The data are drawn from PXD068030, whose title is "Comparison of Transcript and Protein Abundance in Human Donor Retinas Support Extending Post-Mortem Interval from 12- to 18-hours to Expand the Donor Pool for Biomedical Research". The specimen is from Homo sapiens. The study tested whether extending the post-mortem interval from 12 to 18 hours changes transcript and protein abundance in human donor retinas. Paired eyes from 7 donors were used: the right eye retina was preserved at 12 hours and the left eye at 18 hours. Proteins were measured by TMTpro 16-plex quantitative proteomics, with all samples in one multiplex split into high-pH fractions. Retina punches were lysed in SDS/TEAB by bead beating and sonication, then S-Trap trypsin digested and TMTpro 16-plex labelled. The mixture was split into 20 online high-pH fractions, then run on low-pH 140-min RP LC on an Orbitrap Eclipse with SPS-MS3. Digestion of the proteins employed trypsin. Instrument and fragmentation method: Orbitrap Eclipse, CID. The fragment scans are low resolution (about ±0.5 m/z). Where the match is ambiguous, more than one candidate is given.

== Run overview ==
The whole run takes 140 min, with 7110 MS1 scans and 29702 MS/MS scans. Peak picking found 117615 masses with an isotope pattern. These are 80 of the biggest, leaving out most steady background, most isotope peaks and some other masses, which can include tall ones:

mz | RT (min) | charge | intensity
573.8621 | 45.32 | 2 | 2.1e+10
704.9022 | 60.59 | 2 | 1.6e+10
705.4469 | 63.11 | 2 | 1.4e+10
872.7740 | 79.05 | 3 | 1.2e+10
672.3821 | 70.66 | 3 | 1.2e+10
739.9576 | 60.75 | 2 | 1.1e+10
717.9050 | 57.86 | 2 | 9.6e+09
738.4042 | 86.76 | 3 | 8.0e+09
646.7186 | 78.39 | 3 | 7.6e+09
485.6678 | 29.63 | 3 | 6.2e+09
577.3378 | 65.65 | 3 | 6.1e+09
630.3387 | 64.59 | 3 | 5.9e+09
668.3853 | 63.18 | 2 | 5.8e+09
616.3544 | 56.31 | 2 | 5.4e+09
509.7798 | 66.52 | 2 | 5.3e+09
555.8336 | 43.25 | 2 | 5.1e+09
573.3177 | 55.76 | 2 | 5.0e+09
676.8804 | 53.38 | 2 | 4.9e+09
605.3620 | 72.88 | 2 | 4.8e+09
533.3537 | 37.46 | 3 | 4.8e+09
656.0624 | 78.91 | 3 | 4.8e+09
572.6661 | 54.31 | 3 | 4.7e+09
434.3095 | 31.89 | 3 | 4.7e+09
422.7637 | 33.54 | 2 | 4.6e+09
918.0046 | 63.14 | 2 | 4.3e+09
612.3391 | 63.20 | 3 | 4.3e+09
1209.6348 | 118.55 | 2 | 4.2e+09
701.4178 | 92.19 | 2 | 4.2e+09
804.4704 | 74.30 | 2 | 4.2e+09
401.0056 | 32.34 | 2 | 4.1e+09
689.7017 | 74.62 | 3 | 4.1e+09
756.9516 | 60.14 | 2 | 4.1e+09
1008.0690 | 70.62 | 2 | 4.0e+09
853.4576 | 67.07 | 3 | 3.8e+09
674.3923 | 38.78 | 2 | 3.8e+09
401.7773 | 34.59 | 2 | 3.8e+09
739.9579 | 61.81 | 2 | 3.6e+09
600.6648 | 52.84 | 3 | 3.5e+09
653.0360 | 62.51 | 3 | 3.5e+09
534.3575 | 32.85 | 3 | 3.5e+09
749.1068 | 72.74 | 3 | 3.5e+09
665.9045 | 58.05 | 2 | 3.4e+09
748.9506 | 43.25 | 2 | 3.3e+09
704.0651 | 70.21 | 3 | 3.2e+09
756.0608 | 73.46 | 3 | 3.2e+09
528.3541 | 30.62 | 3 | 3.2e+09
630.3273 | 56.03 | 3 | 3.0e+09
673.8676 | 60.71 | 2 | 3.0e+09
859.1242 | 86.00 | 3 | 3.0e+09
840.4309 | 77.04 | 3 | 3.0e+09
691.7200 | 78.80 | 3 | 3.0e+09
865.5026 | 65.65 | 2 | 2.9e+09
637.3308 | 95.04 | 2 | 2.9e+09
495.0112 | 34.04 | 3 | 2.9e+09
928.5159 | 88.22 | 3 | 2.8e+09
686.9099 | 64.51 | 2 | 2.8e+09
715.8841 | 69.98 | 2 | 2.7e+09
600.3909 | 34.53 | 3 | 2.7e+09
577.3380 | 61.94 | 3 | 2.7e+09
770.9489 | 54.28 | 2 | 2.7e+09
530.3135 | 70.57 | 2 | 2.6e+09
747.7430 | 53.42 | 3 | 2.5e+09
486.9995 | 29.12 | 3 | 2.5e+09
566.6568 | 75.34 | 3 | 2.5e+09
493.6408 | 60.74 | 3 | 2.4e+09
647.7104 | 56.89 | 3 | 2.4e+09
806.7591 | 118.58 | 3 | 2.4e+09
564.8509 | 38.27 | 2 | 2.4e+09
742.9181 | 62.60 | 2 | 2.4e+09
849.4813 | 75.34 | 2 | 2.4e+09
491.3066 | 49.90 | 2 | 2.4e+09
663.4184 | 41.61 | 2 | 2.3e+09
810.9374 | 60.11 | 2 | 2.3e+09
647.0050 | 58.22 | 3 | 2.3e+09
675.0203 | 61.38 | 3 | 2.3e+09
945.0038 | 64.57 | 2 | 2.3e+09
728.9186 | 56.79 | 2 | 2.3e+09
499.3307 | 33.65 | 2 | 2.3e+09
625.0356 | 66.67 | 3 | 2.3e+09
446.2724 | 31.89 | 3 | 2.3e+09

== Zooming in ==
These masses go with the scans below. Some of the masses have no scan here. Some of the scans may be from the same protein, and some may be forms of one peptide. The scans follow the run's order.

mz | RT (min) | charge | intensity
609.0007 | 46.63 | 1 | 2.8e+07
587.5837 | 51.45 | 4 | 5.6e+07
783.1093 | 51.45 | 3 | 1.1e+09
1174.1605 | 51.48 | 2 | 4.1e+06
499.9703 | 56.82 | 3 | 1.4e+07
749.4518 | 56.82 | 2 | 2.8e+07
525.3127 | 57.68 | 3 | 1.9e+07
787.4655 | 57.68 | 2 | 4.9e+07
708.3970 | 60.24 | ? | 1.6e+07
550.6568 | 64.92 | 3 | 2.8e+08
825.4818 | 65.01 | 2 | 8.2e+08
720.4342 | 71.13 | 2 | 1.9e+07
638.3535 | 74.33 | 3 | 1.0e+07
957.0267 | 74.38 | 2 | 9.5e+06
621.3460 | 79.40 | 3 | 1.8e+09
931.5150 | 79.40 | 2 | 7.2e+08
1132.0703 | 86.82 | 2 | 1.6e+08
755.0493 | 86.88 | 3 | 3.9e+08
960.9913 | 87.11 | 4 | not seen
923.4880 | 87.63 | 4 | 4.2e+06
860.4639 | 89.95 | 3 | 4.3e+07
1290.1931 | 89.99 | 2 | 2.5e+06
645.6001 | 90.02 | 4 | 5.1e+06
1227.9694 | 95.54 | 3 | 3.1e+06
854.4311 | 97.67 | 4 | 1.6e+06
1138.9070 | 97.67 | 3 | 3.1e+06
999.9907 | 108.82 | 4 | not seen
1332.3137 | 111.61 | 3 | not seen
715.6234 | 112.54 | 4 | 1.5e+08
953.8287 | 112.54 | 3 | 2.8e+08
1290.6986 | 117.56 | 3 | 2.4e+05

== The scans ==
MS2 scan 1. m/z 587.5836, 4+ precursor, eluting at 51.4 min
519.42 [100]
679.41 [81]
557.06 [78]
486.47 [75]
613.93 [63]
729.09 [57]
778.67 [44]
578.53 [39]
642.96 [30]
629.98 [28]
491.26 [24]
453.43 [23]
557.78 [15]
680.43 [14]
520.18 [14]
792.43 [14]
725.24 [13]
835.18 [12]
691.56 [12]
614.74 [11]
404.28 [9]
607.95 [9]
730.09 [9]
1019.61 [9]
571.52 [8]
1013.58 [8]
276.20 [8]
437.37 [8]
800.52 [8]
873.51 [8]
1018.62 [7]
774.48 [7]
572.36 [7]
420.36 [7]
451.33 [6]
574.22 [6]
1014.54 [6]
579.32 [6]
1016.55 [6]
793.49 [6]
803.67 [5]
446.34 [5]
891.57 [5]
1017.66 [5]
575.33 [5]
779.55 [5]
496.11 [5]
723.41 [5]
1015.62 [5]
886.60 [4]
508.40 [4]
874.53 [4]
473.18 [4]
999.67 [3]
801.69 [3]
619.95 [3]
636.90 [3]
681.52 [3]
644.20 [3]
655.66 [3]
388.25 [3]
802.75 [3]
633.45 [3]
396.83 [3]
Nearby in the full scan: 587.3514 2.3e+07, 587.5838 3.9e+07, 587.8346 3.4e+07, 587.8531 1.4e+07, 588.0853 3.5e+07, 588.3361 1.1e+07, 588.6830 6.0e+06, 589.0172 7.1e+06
Suggested sequence: (tmtpro)-YGADK(tmtpro)DVVVLTSSQTR (prob. 0.99)
What each peak is: 276.20 (y2), 404.28 (y3), 491.26 (y4), 679.41 (y6), 792.43 (y7), 891.57 (y8), 446.34 (y8++), 629.98 (b6++), 729.09 (b8++), 778.67 (b9++), 835.18 (b10++), 774.48 (y7-H2O), 873.51 (y8-H2O), 680.43 (y6 isotope), 793.49 (y7 isotope)

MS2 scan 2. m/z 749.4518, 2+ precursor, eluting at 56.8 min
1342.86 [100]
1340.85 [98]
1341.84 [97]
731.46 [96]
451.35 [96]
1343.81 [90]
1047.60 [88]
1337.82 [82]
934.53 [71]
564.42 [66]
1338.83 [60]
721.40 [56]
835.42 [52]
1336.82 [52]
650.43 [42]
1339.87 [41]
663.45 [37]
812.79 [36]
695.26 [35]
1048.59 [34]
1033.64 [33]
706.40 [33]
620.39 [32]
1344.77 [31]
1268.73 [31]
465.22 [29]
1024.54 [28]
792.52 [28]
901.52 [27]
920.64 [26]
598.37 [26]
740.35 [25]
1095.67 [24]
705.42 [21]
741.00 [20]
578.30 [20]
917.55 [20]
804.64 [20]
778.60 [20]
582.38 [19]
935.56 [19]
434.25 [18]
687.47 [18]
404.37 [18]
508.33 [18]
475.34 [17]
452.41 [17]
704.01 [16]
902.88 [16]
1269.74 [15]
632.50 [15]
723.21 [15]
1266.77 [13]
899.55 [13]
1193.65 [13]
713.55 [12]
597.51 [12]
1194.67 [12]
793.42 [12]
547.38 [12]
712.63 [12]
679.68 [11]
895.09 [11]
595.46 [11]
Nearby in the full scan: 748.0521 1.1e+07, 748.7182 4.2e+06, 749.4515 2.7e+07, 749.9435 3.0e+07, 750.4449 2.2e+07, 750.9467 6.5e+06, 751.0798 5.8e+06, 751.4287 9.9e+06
Suggested sequence: (tmtpro)-C(cam)LQEVLK(tmtpro) (prob. 0.95)
What each peak is: 451.35 (y1), 564.42 (y2), 663.45 (y3), 792.52 (y4), 920.64 (y5), 1033.64 (y6), 465.22 (b1), 578.30 (b2), 706.40 (b3), 835.42 (b4), 934.53 (b5), 1047.60 (b6), 547.38 (y2-NH3), 917.55 (b5-NH3), 740.35 (p-H2O++), 452.41 (y1 isotope), 793.42 (y4 isotope), 935.56 (b5 isotope), 1048.59 (b6 isotope)

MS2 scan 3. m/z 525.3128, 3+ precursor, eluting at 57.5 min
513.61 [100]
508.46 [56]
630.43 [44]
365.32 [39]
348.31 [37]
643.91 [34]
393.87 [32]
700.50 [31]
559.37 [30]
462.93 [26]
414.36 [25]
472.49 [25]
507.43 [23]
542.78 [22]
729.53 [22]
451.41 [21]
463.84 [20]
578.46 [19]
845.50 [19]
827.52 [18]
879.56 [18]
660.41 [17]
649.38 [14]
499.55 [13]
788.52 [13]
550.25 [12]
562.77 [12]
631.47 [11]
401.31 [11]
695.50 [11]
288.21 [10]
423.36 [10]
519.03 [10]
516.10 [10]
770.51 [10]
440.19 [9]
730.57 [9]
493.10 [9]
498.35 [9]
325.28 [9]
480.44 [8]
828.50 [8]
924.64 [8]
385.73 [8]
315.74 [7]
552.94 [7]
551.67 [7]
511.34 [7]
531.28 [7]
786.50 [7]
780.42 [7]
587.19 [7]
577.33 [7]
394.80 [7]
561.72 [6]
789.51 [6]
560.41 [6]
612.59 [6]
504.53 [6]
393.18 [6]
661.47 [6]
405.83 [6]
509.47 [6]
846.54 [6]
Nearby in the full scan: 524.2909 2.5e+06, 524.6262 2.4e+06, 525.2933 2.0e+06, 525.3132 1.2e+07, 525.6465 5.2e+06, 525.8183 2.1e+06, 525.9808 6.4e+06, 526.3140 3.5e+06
Suggested sequence: (tmtpro)-PEVVGQTSALLR (prob. 0.99)
What each peak is: 288.21 (y2), 401.31 (y3), 472.49 (y4), 559.37 (y5), 660.41 (y6), 788.52 (y7), 845.50 (y8), 423.36 (y8++), 531.28 (b2), 630.43 (b3), 729.53 (b4), 365.32 (b4++), 786.50 (b5), 393.87 (b5++), 508.46 (b7++), 643.91 (b10++), 700.50 (b11++), 770.51 (y7-H2O), 385.73 (y7-H2O++), 827.52 (y8-H2O), 499.55 (b7-H2O++), 560.41 (y5 isotope), 631.47 (b3 isotope), 661.47 (y6 isotope), 730.57 (b4 isotope), 789.51 (y7 isotope), 828.50 (y8-H2O isotope), 846.54 (y8 isotope)

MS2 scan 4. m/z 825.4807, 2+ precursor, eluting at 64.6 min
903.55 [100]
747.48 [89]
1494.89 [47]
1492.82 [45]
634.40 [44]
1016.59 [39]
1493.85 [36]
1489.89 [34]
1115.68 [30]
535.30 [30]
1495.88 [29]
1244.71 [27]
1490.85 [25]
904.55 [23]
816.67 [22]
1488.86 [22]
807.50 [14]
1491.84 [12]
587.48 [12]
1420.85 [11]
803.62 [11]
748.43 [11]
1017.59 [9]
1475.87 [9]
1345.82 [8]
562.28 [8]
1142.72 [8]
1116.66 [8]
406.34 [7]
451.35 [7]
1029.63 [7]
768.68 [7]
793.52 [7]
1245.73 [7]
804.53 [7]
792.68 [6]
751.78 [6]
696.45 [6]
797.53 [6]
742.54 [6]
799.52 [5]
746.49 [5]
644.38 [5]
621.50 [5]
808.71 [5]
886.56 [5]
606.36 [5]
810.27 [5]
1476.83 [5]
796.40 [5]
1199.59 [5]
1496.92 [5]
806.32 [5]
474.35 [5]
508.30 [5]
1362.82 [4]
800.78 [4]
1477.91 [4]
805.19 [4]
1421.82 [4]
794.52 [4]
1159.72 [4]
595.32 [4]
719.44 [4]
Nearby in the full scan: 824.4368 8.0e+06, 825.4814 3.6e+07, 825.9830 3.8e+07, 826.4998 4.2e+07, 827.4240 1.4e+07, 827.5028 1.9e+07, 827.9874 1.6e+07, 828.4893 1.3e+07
Suggested sequence: (tmtpro)-TEVLPGQLGYLR (prob. 0.99)
What each peak is: 451.35 (y3), 508.30 (y4), 621.50 (y5), 903.55 (y8), 1016.59 (y9), 1115.68 (y10), 1244.71 (y11), 406.34 (b1), 535.30 (b2), 634.40 (b3), 747.48 (b4), 1029.63 (b7), 1142.72 (b8), 1199.59 (b9), 1362.82 (b10), 1475.87 (b11), 886.56 (y8-NH3), 1345.82 (b10-NH3), 606.36 (a3), 719.44 (a4), 816.67 (p-H2O++), 748.43 (b4 isotope), 904.55 (y8 isotope), 1017.59 (y9 isotope), 1116.66 (y10 isotope), 1245.73 (y11 isotope), 1476.83 (b11 isotope)

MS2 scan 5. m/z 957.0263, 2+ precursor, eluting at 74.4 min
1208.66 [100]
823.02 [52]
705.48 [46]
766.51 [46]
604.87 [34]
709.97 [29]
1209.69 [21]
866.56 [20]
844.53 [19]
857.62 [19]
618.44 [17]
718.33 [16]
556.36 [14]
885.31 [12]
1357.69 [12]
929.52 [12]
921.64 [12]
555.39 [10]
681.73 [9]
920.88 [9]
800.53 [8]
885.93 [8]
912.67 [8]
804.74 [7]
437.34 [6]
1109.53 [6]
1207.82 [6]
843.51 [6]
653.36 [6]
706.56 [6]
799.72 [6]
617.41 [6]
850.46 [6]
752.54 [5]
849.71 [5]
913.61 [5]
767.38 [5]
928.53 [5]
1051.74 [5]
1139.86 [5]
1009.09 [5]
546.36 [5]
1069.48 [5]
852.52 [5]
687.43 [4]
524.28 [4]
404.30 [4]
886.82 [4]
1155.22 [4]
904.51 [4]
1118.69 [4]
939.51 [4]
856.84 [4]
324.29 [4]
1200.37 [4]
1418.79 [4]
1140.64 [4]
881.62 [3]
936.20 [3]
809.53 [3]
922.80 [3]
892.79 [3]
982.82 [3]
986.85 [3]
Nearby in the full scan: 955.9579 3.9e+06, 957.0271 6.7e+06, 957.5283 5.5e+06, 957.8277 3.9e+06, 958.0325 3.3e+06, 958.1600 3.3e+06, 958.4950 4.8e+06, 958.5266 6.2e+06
Suggested sequence: (tmtpro)-HNPGGPSSAVPLLLSY (prob. 0.99)
What each peak is: 705.48 (y6), 1357.69 (y14), 556.36 (b2), 653.36 (b3), 1109.53 (b9), 555.39 (b9++), 1208.66 (b10), 604.87 (b10++), 1418.79 (b12), 709.97 (b12++), 766.51 (b13++), 823.02 (b14++), 866.56 (b15++), 687.43 (y6-H2O), 857.62 (y8-H2O or b15-H2O++), 706.56 (y6 isotope), 1209.69 (b10 isotope)

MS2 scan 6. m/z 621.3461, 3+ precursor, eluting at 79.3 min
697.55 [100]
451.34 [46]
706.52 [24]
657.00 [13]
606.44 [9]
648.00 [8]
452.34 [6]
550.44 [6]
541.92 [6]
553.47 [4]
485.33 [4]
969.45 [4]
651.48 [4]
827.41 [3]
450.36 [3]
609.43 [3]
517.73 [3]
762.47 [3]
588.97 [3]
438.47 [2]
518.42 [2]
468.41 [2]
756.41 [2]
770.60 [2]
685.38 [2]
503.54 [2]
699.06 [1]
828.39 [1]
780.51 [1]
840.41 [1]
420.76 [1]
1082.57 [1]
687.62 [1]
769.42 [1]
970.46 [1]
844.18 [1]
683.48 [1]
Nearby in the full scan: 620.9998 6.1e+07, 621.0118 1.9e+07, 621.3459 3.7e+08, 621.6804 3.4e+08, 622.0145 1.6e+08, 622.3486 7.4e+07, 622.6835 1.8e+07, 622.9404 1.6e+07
Suggested sequence: (tmtpro)-FDAMAELETVK(tmtpro) (prob. 0.99)
What each peak is: 451.34 (y1), 550.44 (y2), 651.48 (y3), 452.34 (b1), 969.45 (b6), 485.33 (b6++), 1082.57 (b7), 541.92 (b7++), 606.44 (b8++), 657.00 (b9++), 706.52 (b10++), 762.47 (y4-H2O), 438.47 (y5-H2O++), 648.00 (b9-H2O++), 697.55 (b10-H2O++), 970.46 (b6 isotope)

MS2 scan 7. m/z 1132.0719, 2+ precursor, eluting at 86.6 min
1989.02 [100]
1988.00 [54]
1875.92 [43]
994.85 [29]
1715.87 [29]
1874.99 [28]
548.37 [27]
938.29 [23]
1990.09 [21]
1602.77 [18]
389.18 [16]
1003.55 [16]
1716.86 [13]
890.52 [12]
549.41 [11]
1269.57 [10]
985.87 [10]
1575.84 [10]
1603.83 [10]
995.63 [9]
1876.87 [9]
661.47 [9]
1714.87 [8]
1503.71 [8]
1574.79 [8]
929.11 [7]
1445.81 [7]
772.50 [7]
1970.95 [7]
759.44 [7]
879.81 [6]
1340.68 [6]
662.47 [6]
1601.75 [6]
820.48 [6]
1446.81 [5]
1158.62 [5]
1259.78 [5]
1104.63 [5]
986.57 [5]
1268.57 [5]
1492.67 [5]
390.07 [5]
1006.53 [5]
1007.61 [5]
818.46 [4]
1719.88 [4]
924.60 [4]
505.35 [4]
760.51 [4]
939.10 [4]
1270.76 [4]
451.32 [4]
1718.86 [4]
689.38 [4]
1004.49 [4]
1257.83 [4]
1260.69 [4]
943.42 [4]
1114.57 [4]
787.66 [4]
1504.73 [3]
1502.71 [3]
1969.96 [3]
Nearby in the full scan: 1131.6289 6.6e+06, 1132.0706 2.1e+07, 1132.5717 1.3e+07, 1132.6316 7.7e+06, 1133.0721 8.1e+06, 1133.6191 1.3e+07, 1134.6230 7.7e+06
Suggested sequence: (tmtpro)-SLGPLGGGSQTWEGSGVLPC(cam) (prob. 0.99)
What each peak is: 389.18 (y3), 689.38 (y7), 818.46 (y8), 505.35 (b2), 772.50 (b5), 943.42 (b8), 1158.62 (b10), 1259.78 (b11), 1445.81 (b12), 1574.79 (b13), 1718.86 (b15), 1874.99 (b17), 1988.00 (b18), 986.57 (y9-H2O), 1969.96 (b18-H2O), 1970.95 (b18-NH3), 390.07 (y3 isotope), 1260.69 (b11 isotope), 1446.81 (b12 isotope), 1719.88 (b15 isotope)

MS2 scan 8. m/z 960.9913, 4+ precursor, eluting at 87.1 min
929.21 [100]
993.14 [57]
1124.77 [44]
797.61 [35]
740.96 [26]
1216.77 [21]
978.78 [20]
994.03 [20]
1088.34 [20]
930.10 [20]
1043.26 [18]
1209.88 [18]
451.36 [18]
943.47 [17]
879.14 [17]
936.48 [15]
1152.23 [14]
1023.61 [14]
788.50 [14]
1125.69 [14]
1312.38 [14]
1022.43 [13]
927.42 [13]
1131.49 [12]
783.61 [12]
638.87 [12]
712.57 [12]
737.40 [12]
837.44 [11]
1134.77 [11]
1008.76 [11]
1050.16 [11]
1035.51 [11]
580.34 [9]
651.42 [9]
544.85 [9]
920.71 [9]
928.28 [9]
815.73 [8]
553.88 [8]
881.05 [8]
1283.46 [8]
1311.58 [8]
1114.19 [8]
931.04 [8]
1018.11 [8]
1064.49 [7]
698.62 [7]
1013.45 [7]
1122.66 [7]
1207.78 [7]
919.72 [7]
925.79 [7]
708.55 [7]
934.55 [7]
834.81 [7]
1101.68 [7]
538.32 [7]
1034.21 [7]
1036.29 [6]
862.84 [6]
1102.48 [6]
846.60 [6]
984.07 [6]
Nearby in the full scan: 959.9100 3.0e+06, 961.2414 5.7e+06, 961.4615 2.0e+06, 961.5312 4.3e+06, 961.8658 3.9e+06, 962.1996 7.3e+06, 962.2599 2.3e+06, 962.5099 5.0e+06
Suggested sequence: (tmtpro)-MGEDMHTIGFGIYEVPEELSGQTNIHLSK(tmtpro) (prob. 0.99)
What each peak is: 451.36 (y1), 538.32 (y2), 651.42 (y3), 788.50 (y4), 929.21 (y14++), 978.78 (y15++), 1043.26 (y16++), 1124.77 (y17++), 1209.88 (y19++), 1283.46 (y20++), 1311.58 (y21++), 737.40 (b4), 553.88 (b7++), 638.87 (b9++), 712.57 (b10++), 740.96 (b11++), 797.61 (b12++), 879.14 (b13++), 943.47 (b14++), 993.14 (b15++), 1034.21 (y16-H2O++), 934.55 (b14-H2O++), 984.07 (b15-H2O++)

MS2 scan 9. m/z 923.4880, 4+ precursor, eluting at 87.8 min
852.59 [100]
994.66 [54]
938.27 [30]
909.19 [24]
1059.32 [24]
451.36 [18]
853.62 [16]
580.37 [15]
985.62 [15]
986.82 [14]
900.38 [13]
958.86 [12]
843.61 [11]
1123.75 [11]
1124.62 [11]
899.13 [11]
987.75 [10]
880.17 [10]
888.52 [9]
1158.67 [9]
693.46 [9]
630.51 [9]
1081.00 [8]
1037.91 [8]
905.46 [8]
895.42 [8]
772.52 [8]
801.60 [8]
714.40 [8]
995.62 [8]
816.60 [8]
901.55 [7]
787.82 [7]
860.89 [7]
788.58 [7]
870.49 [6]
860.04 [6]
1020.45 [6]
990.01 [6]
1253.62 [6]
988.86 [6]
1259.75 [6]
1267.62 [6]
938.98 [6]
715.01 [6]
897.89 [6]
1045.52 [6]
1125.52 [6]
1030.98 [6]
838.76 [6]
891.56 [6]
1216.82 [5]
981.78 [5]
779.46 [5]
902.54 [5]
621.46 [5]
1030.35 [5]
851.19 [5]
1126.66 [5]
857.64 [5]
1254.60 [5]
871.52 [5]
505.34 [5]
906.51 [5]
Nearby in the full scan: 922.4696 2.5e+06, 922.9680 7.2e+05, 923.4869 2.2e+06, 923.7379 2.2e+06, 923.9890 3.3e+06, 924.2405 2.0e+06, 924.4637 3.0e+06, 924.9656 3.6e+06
Compared with scan 7, the neutral mass is about 1427.79 Da heavier. Shared peaks include that scan's b2, b5, b10 and b11.
Suggested sequence: (tmtpro)-SLGPLGGGSQTWEGSGVLPC(cam)VGTPAEQALEK(tmtpro) (prob. 0.90)
What each peak is: 451.36 (y1), 580.37 (y2), 693.46 (y3), 852.59 (y13++), 909.19 (y14++), 958.86 (y15++), 1059.32 (y18++), 1123.75 (y19++), 1216.82 (y20++), 505.34 (b2), 772.52 (b5), 1158.67 (b10), 1259.75 (b11), 630.51 (b11++), 860.04 (b15++), 888.52 (b16++), 938.27 (b17++), 994.66 (b18++), 985.62 (b18-H2O++)

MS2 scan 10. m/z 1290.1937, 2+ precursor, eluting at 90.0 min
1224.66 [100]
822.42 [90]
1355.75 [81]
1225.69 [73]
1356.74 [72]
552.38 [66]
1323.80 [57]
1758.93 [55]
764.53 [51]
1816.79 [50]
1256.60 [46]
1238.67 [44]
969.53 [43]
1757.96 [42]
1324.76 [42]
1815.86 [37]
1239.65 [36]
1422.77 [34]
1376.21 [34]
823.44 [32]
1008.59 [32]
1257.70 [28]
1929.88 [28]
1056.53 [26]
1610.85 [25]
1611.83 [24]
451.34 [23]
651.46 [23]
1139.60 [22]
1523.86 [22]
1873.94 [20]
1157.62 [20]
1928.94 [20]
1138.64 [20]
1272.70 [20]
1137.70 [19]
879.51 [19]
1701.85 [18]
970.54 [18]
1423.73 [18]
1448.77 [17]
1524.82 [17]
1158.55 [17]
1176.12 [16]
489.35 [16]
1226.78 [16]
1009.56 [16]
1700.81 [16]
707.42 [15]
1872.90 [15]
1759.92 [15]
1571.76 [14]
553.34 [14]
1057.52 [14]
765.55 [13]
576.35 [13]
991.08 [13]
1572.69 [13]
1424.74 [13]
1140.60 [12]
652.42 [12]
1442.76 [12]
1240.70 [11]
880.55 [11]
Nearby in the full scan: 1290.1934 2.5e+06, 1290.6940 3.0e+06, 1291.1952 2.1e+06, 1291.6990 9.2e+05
Suggested sequence: (tmtpro)-LASMDFSTVVSEEDLVTK(tmtpro) (prob. 0.99)
What each peak is: 451.34 (y1), 552.38 (y2), 651.46 (y3), 764.53 (y4), 879.51 (y5), 1008.59 (y6), 1137.70 (y7), 1224.66 (y8), 1323.80 (y9), 1422.77 (y10), 1523.86 (y11), 1610.85 (y12), 1757.96 (y13), 1872.90 (y14), 489.35 (b2), 576.35 (b3), 707.42 (b4), 822.42 (b5), 969.53 (b6), 1056.53 (b7), 1157.62 (b8), 1256.60 (b9), 1355.75 (b10), 1442.76 (b11), 1571.76 (b12), 1700.81 (b13), 1815.86 (b14), 1928.94 (b15), 1139.60 (b8-H2O), 1238.67 (b9-H2O), 553.34 (y2 isotope), 652.42 (y3 isotope), 765.55 (y4 isotope), 823.44 (b5 isotope), 880.55 (y5 isotope), 970.54 (b6 isotope), 1009.56 (y6 isotope), 1057.52 (b7 isotope), 1140.60 (b8-H2O isotope), 1158.55 (b8 isotope), 1225.69 (y8 isotope), 1239.65 (b9-H2O isotope), 1257.70 (b9 isotope), 1324.76 (y9 isotope), 1356.74 (b10 isotope), 1423.73 (y10 isotope), 1524.82 (y11 isotope), 1572.69 (b12 isotope), 1611.83 (y12 isotope), 1701.85 (b13 isotope), 1758.93 (y13 isotope), 1816.79 (b14 isotope), 1873.94 (y14 isotope), 1929.88 (b15 isotope)

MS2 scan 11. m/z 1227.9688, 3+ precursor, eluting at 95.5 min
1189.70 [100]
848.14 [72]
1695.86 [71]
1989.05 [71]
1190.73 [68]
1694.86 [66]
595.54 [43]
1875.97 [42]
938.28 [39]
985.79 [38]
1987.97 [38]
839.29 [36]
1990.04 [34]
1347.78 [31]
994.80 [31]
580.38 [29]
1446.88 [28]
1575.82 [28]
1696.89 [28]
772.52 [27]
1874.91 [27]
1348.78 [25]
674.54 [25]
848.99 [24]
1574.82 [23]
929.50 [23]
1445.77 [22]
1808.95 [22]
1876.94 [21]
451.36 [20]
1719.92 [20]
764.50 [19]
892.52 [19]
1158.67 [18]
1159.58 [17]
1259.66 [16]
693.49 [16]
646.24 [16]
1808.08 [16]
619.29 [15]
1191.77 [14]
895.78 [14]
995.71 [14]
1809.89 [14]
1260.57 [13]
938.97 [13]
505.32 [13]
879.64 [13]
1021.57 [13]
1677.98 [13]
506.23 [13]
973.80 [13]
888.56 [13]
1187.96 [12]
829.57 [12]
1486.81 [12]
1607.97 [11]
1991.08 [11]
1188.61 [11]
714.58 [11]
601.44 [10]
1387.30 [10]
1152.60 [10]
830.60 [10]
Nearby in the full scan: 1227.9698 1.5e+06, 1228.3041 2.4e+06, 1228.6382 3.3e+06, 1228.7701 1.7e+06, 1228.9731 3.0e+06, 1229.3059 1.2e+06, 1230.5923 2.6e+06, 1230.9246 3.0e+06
Against scan 9, this peptide measures about 9.04 Da lighter. Shared peaks include scan 9's b10, b11, b16++, b17++, b18++, y1, y2 and y3. Moved by the same mass, divided by the ion's charge: that scan's y13++ to 848.14.
Suggested sequence: (tmtpro)-SLGPLGGGSQTWEGSGVLPC(triox)VGTPAEQALEK(tmtpro) (prob. 0.85) / something unlisted (prob. 0.15)
What each peak is: 451.36 (y1), 580.38 (y2), 693.49 (y3), 764.50 (y4), 892.52 (y5), 1021.57 (y6), 1189.70 (y8), 595.54 (y8++), 1347.78 (y10), 674.54 (y10++), 1446.88 (y11), 1694.86 (y13), 848.14 (y13++), 1808.08 (y14), 505.32 (b2), 772.52 (b5), 829.57 (b6), 1158.67 (b10), 1259.66 (b11), 1445.77 (b12), 1574.82 (b13), 888.56 (b16++), 1874.91 (b17), 938.28 (b17++), 1987.97 (b18), 994.80 (b18++), 879.64 (b16-H2O++), 985.79 (b18-H2O++), 1190.73 (y8 isotope), 1260.57 (b11 isotope), 1348.78 (y10 isotope), 1575.82 (b13 isotope), 1695.86 (y13 isotope), 1808.95 (y14 isotope)

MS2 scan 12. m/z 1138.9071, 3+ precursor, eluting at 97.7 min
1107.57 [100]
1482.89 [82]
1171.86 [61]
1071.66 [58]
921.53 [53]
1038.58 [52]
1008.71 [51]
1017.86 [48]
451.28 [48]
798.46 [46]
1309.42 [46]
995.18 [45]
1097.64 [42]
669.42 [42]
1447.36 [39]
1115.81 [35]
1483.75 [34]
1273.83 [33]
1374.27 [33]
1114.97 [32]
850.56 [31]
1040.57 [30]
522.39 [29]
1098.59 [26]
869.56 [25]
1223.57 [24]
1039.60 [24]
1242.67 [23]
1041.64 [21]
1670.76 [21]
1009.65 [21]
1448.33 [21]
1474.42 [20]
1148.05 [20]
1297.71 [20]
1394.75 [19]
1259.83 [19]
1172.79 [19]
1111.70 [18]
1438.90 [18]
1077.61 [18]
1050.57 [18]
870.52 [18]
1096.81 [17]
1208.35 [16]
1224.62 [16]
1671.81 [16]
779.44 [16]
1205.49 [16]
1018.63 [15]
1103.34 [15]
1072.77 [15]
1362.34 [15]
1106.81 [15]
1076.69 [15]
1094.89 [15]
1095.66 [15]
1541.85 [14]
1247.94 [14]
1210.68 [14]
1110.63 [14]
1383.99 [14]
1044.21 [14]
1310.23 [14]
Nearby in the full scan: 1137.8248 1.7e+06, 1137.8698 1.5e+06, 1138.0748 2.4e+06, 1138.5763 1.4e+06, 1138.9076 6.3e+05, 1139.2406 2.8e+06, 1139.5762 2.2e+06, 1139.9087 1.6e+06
Suggested sequence: (tmtpro)-LTEMAASSQGNFEGNFESLDLAEFAK(tmtpro) (prob. 0.99)
What each peak is: 451.28 (y1), 522.39 (y2), 669.42 (y3), 798.46 (y4), 869.56 (y5), 1097.64 (y7), 1210.68 (y8), 1297.71 (y9), 1096.81 (y17++), 1247.94 (y20++), 1383.99 (y23++), 779.44 (b4), 850.56 (b5), 1095.66 (b8), 1223.57 (b9), 1394.75 (b11), 1541.85 (b12), 1670.76 (b13), 995.18 (b16++), 1103.34 (b18++), 1273.83 (b21++), 1309.42 (b22++), 1447.36 (b24++), 1482.89 (b25++), 1077.61 (b8-H2O), 1050.57 (b17-H2O++), 921.53 (b6 or b15++), 870.52 (y5 isotope), 1098.59 (y7 isotope), 1224.62 (b9 isotope), 1671.81 (b13 isotope)

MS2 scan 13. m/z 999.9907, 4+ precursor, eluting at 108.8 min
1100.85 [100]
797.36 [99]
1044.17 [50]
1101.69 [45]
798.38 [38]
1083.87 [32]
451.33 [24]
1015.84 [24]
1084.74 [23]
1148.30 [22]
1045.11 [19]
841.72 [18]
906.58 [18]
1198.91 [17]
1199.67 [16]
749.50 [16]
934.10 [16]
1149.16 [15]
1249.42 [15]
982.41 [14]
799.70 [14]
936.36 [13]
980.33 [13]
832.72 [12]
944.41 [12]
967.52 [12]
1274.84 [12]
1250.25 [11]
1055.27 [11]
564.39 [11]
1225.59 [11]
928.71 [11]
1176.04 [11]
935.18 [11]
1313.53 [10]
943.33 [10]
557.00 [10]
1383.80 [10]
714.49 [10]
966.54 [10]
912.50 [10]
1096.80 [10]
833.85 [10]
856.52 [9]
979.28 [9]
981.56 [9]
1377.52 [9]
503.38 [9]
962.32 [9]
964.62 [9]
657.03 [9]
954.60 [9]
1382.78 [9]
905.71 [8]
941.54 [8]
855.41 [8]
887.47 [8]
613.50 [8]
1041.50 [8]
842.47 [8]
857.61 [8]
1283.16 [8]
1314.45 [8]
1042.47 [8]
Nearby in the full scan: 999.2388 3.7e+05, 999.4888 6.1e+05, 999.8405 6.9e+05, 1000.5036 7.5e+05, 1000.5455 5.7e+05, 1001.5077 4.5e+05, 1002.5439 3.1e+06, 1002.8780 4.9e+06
Suggested sequence: (tmtpro)-INGC(cam)YEALSGGATTEGFEDFTGGIAEWYELK(tmtpro) at M+3 (prob. 0.98)
What each peak is: 451.33 (y1), 564.39 (y2), 856.52 (y4), 1055.27 (y15++), 1083.87 (y16++), 1148.30 (y17++), 1198.91 (y18++), 1249.42 (y19++), 1313.53 (y21++), 912.50 (b5), 1041.50 (b6), 1225.59 (b8), 943.33 (b16++), 749.50 (b4 or b12++)

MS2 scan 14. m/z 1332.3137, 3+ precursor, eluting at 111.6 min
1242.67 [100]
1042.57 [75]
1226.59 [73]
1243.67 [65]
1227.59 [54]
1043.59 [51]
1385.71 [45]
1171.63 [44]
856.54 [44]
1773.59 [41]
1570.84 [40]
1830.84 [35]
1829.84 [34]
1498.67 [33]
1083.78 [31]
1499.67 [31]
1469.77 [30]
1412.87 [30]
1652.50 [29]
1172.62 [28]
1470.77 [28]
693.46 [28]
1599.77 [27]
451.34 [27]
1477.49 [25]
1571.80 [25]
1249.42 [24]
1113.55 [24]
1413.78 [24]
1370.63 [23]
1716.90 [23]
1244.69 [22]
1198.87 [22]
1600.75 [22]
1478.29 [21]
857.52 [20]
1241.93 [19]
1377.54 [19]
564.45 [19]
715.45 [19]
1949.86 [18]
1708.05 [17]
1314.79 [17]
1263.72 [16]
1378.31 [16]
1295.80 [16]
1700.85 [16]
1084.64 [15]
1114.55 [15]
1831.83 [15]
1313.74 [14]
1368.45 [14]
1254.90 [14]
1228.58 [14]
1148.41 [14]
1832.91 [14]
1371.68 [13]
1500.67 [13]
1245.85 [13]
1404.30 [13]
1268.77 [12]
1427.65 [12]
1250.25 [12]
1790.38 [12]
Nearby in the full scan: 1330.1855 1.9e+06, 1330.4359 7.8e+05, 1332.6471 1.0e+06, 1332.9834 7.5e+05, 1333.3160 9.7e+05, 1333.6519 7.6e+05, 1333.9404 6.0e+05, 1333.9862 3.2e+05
Suggested sequence: (tmtpro)-IN(deam)GC(cam)YEALSGGATTEGFEDFTGGIAEWYELK(tmtpro) (prob. 0.90)
What each peak is: 451.34 (y1), 564.45 (y2), 693.46 (y3), 856.54 (y4), 1042.57 (y5), 1171.63 (y6), 1242.67 (y7), 1469.77 (y10), 1570.84 (y11), 1832.91 (y13), 1083.78 (y16++), 1148.41 (y17++), 1198.87 (y18++), 1249.42 (y19++), 1113.55 (b7), 1226.59 (b8), 1370.63 (b10), 1427.65 (b11), 1498.67 (b12), 1599.77 (b13), 1700.85 (b14), 1829.84 (b15), 1263.72 (b21++), 1377.54 (b24++), 1412.87 (y9 or b25++), 1477.49 (y25++ or b26++), 857.52 (y4 isotope), 1043.59 (y5 isotope), 1114.55 (b7 isotope), 1172.62 (y6 isotope), 1227.59 (b8 isotope), 1243.67 (y7 isotope), 1371.68 (b10 isotope), 1499.67 (b12 isotope), 1600.75 (b13 isotope), 1830.84 (b15 isotope)

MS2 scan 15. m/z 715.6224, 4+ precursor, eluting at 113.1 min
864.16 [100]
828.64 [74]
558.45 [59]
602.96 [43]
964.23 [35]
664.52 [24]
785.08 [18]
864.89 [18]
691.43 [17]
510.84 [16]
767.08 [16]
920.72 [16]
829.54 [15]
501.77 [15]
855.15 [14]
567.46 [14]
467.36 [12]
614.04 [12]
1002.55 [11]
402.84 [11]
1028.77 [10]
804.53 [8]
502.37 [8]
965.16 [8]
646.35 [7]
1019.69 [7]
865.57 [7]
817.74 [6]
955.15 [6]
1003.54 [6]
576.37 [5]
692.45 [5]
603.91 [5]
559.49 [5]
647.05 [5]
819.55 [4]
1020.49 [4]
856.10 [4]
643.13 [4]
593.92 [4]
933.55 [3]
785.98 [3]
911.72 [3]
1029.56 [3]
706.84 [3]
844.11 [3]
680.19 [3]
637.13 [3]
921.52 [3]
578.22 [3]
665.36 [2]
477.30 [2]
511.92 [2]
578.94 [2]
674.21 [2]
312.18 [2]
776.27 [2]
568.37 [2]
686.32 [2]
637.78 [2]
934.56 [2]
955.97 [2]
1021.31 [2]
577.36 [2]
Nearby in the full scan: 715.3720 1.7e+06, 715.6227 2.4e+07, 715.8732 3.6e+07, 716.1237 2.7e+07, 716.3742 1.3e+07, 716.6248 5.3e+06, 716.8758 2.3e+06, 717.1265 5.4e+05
Suggested sequence: (tmtpro)-TAVDLESLASQLTADLQEVSGDHR (prob. 0.99)
What each peak is: 664.52 (y12++), 785.08 (y14++), 828.64 (y15++), 864.16 (y16++), 920.72 (y17++), 964.23 (y18++), 1028.77 (y19++), 477.30 (b2), 576.37 (b3), 691.43 (b4), 804.53 (b5), 402.84 (b5++), 933.55 (b6), 510.84 (b7++), 567.46 (b8++), 602.96 (b9++), 767.08 (b12++), 855.15 (y16-H2O++), 558.45 (b3-H2O), 1002.55 (b7-H2O), 467.36 (b6++ or y4-NH3), 614.04 (y11++ or y17+++), 559.49 (b3-H2O isotope), 577.36 (b3 isotope), 692.45 (b4 isotope), 934.56 (b6 isotope), 1003.54 (b7-H2O isotope)

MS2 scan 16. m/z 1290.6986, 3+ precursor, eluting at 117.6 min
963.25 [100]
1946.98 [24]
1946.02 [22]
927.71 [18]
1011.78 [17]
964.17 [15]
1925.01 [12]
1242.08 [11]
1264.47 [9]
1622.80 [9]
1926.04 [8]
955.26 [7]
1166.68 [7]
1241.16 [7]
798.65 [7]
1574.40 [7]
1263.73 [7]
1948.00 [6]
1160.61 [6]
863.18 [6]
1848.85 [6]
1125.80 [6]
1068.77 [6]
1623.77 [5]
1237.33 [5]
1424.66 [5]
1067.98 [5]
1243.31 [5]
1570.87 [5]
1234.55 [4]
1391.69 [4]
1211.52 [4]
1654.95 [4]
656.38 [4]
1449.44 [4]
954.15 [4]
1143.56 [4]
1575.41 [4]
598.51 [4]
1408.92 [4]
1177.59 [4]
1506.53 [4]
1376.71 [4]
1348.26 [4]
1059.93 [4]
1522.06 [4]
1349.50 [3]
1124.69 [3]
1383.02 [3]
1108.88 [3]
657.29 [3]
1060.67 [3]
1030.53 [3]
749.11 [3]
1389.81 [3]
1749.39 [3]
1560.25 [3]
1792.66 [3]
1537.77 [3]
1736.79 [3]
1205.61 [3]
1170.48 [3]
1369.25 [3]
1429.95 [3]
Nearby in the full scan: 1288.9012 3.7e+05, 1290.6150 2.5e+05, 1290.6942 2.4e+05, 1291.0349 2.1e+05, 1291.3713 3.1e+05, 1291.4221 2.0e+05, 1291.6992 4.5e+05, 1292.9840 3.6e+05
Suggested sequence: (tmtpro)-LLVFHSPGELVVEEAPPPPPAVPSPEELTYLIE (prob. 0.90)
What each peak is: 1389.81 (y12), 1654.95 (y15), 1848.85 (y17), 1946.02 (y18), 927.71 (b14++), 1925.01 (b15), 963.25 (b15++), 1011.78 (b16++), 1205.61 (b20++), 1241.16 (b21++), 1560.25 (b27++), 1926.04 (b15 isotope), 1946.98 (y18 isotope)

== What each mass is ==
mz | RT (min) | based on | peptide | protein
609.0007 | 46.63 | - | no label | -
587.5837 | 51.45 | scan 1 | (tmtpro)-YGADK(tmtpro)DVVVLTSSQTR | RBP3
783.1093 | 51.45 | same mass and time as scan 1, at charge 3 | (tmtpro)-YGADK(tmtpro)DVVVLTSSQTR | RBP3
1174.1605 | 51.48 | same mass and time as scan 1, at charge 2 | (tmtpro)-YGADK(tmtpro)DVVVLTSSQTR | RBP3
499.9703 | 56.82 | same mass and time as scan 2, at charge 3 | (tmtpro)-C(cam)LQEVLK(tmtpro) | RBP3 (or a close relative)
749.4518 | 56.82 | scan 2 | (tmtpro)-C(cam)LQEVLK(tmtpro) | RBP3 (or a close relative)
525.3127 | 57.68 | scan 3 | (tmtpro)-PEVVGQTSALLR | RBP3
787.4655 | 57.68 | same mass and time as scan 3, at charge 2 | (tmtpro)-PEVVGQTSALLR | RBP3
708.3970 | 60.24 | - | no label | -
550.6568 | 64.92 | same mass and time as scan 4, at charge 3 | (tmtpro)-TEVLPGQLGYLR | RBP3
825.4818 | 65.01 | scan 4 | (tmtpro)-TEVLPGQLGYLR | RBP3
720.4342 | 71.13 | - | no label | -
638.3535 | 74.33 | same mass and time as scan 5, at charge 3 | (tmtpro)-HNPGGPSSAVPLLLSY | RBP3
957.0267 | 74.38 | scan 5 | (tmtpro)-HNPGGPSSAVPLLLSY | RBP3
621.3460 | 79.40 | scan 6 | (tmtpro)-FDAMAELETVK(tmtpro) | RBP3
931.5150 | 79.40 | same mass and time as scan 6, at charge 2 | (tmtpro)-FDAMAELETVK(tmtpro) | RBP3
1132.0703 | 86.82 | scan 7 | (tmtpro)-SLGPLGGGSQTWEGSGVLPC(cam) | RBP3
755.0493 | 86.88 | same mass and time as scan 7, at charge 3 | (tmtpro)-SLGPLGGGSQTWEGSGVLPC(cam) | RBP3
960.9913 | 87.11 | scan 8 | (tmtpro)-MGEDMHTIGFGIYEVPEELSGQTNIHLSK(tmtpro) | CAPN2
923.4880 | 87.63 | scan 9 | (tmtpro)-SLGPLGGGSQTWEGSGVLPC(cam)VGTPAEQALEK(tmtpro) | RBP3
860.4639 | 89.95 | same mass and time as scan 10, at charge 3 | (tmtpro)-LASMDFSTVVSEEDLVTK(tmtpro) | RBP3
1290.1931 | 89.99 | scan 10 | (tmtpro)-LASMDFSTVVSEEDLVTK(tmtpro) | RBP3
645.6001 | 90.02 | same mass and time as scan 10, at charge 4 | (tmtpro)-LASMDFSTVVSEEDLVTK(tmtpro) | RBP3
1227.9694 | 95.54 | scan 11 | (tmtpro)-SLGPLGGGSQTWEGSGVLPC(triox)VGTPAEQALEK(tmtpro) | RBP3
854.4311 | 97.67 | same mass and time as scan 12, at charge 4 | (tmtpro)-LTEMAASSQGNFEGNFESLDLAEFAK(tmtpro) | FUNDC2
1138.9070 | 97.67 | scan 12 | (tmtpro)-LTEMAASSQGNFEGNFESLDLAEFAK(tmtpro) | FUNDC2
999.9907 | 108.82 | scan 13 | (tmtpro)-INGC(cam)YEALSGGATTEGFEDFTGGIAEWYELK(tmtpro) at M+3 | CAPN2
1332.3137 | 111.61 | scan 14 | (tmtpro)-IN(deam)GC(cam)YEALSGGATTEGFEDFTGGIAEWYELK(tmtpro) | CAPN2
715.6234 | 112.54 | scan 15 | (tmtpro)-TAVDLESLASQLTADLQEVSGDHR | RBP3
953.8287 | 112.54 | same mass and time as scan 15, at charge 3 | (tmtpro)-TAVDLESLASQLTADLQEVSGDHR | RBP3
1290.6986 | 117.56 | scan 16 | (tmtpro)-LLVFHSPGELVVEEAPPPPPAVPSPEELTYLIE | RBP3

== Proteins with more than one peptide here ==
- Scans 1, 2, 3, 4, 5, 6, 7, 9, 10, 11, 15 and 16: 11 peptides of Retinol-binding protein 3 (RBP3, P10745). These scans cover residues 221-236, 285-315, 332-338, 354-371, 480-495, 654-665, 675-731 and 736-758 of its 1247 residues. 1 of the peptides could also come from a close relative.
- Scans 8, 13 and 14: 2 peptides of Calpain-2 catalytic subunit (CAPN2, P17655). These scans cover residues 188-218 and 422-450 of its 700 residues.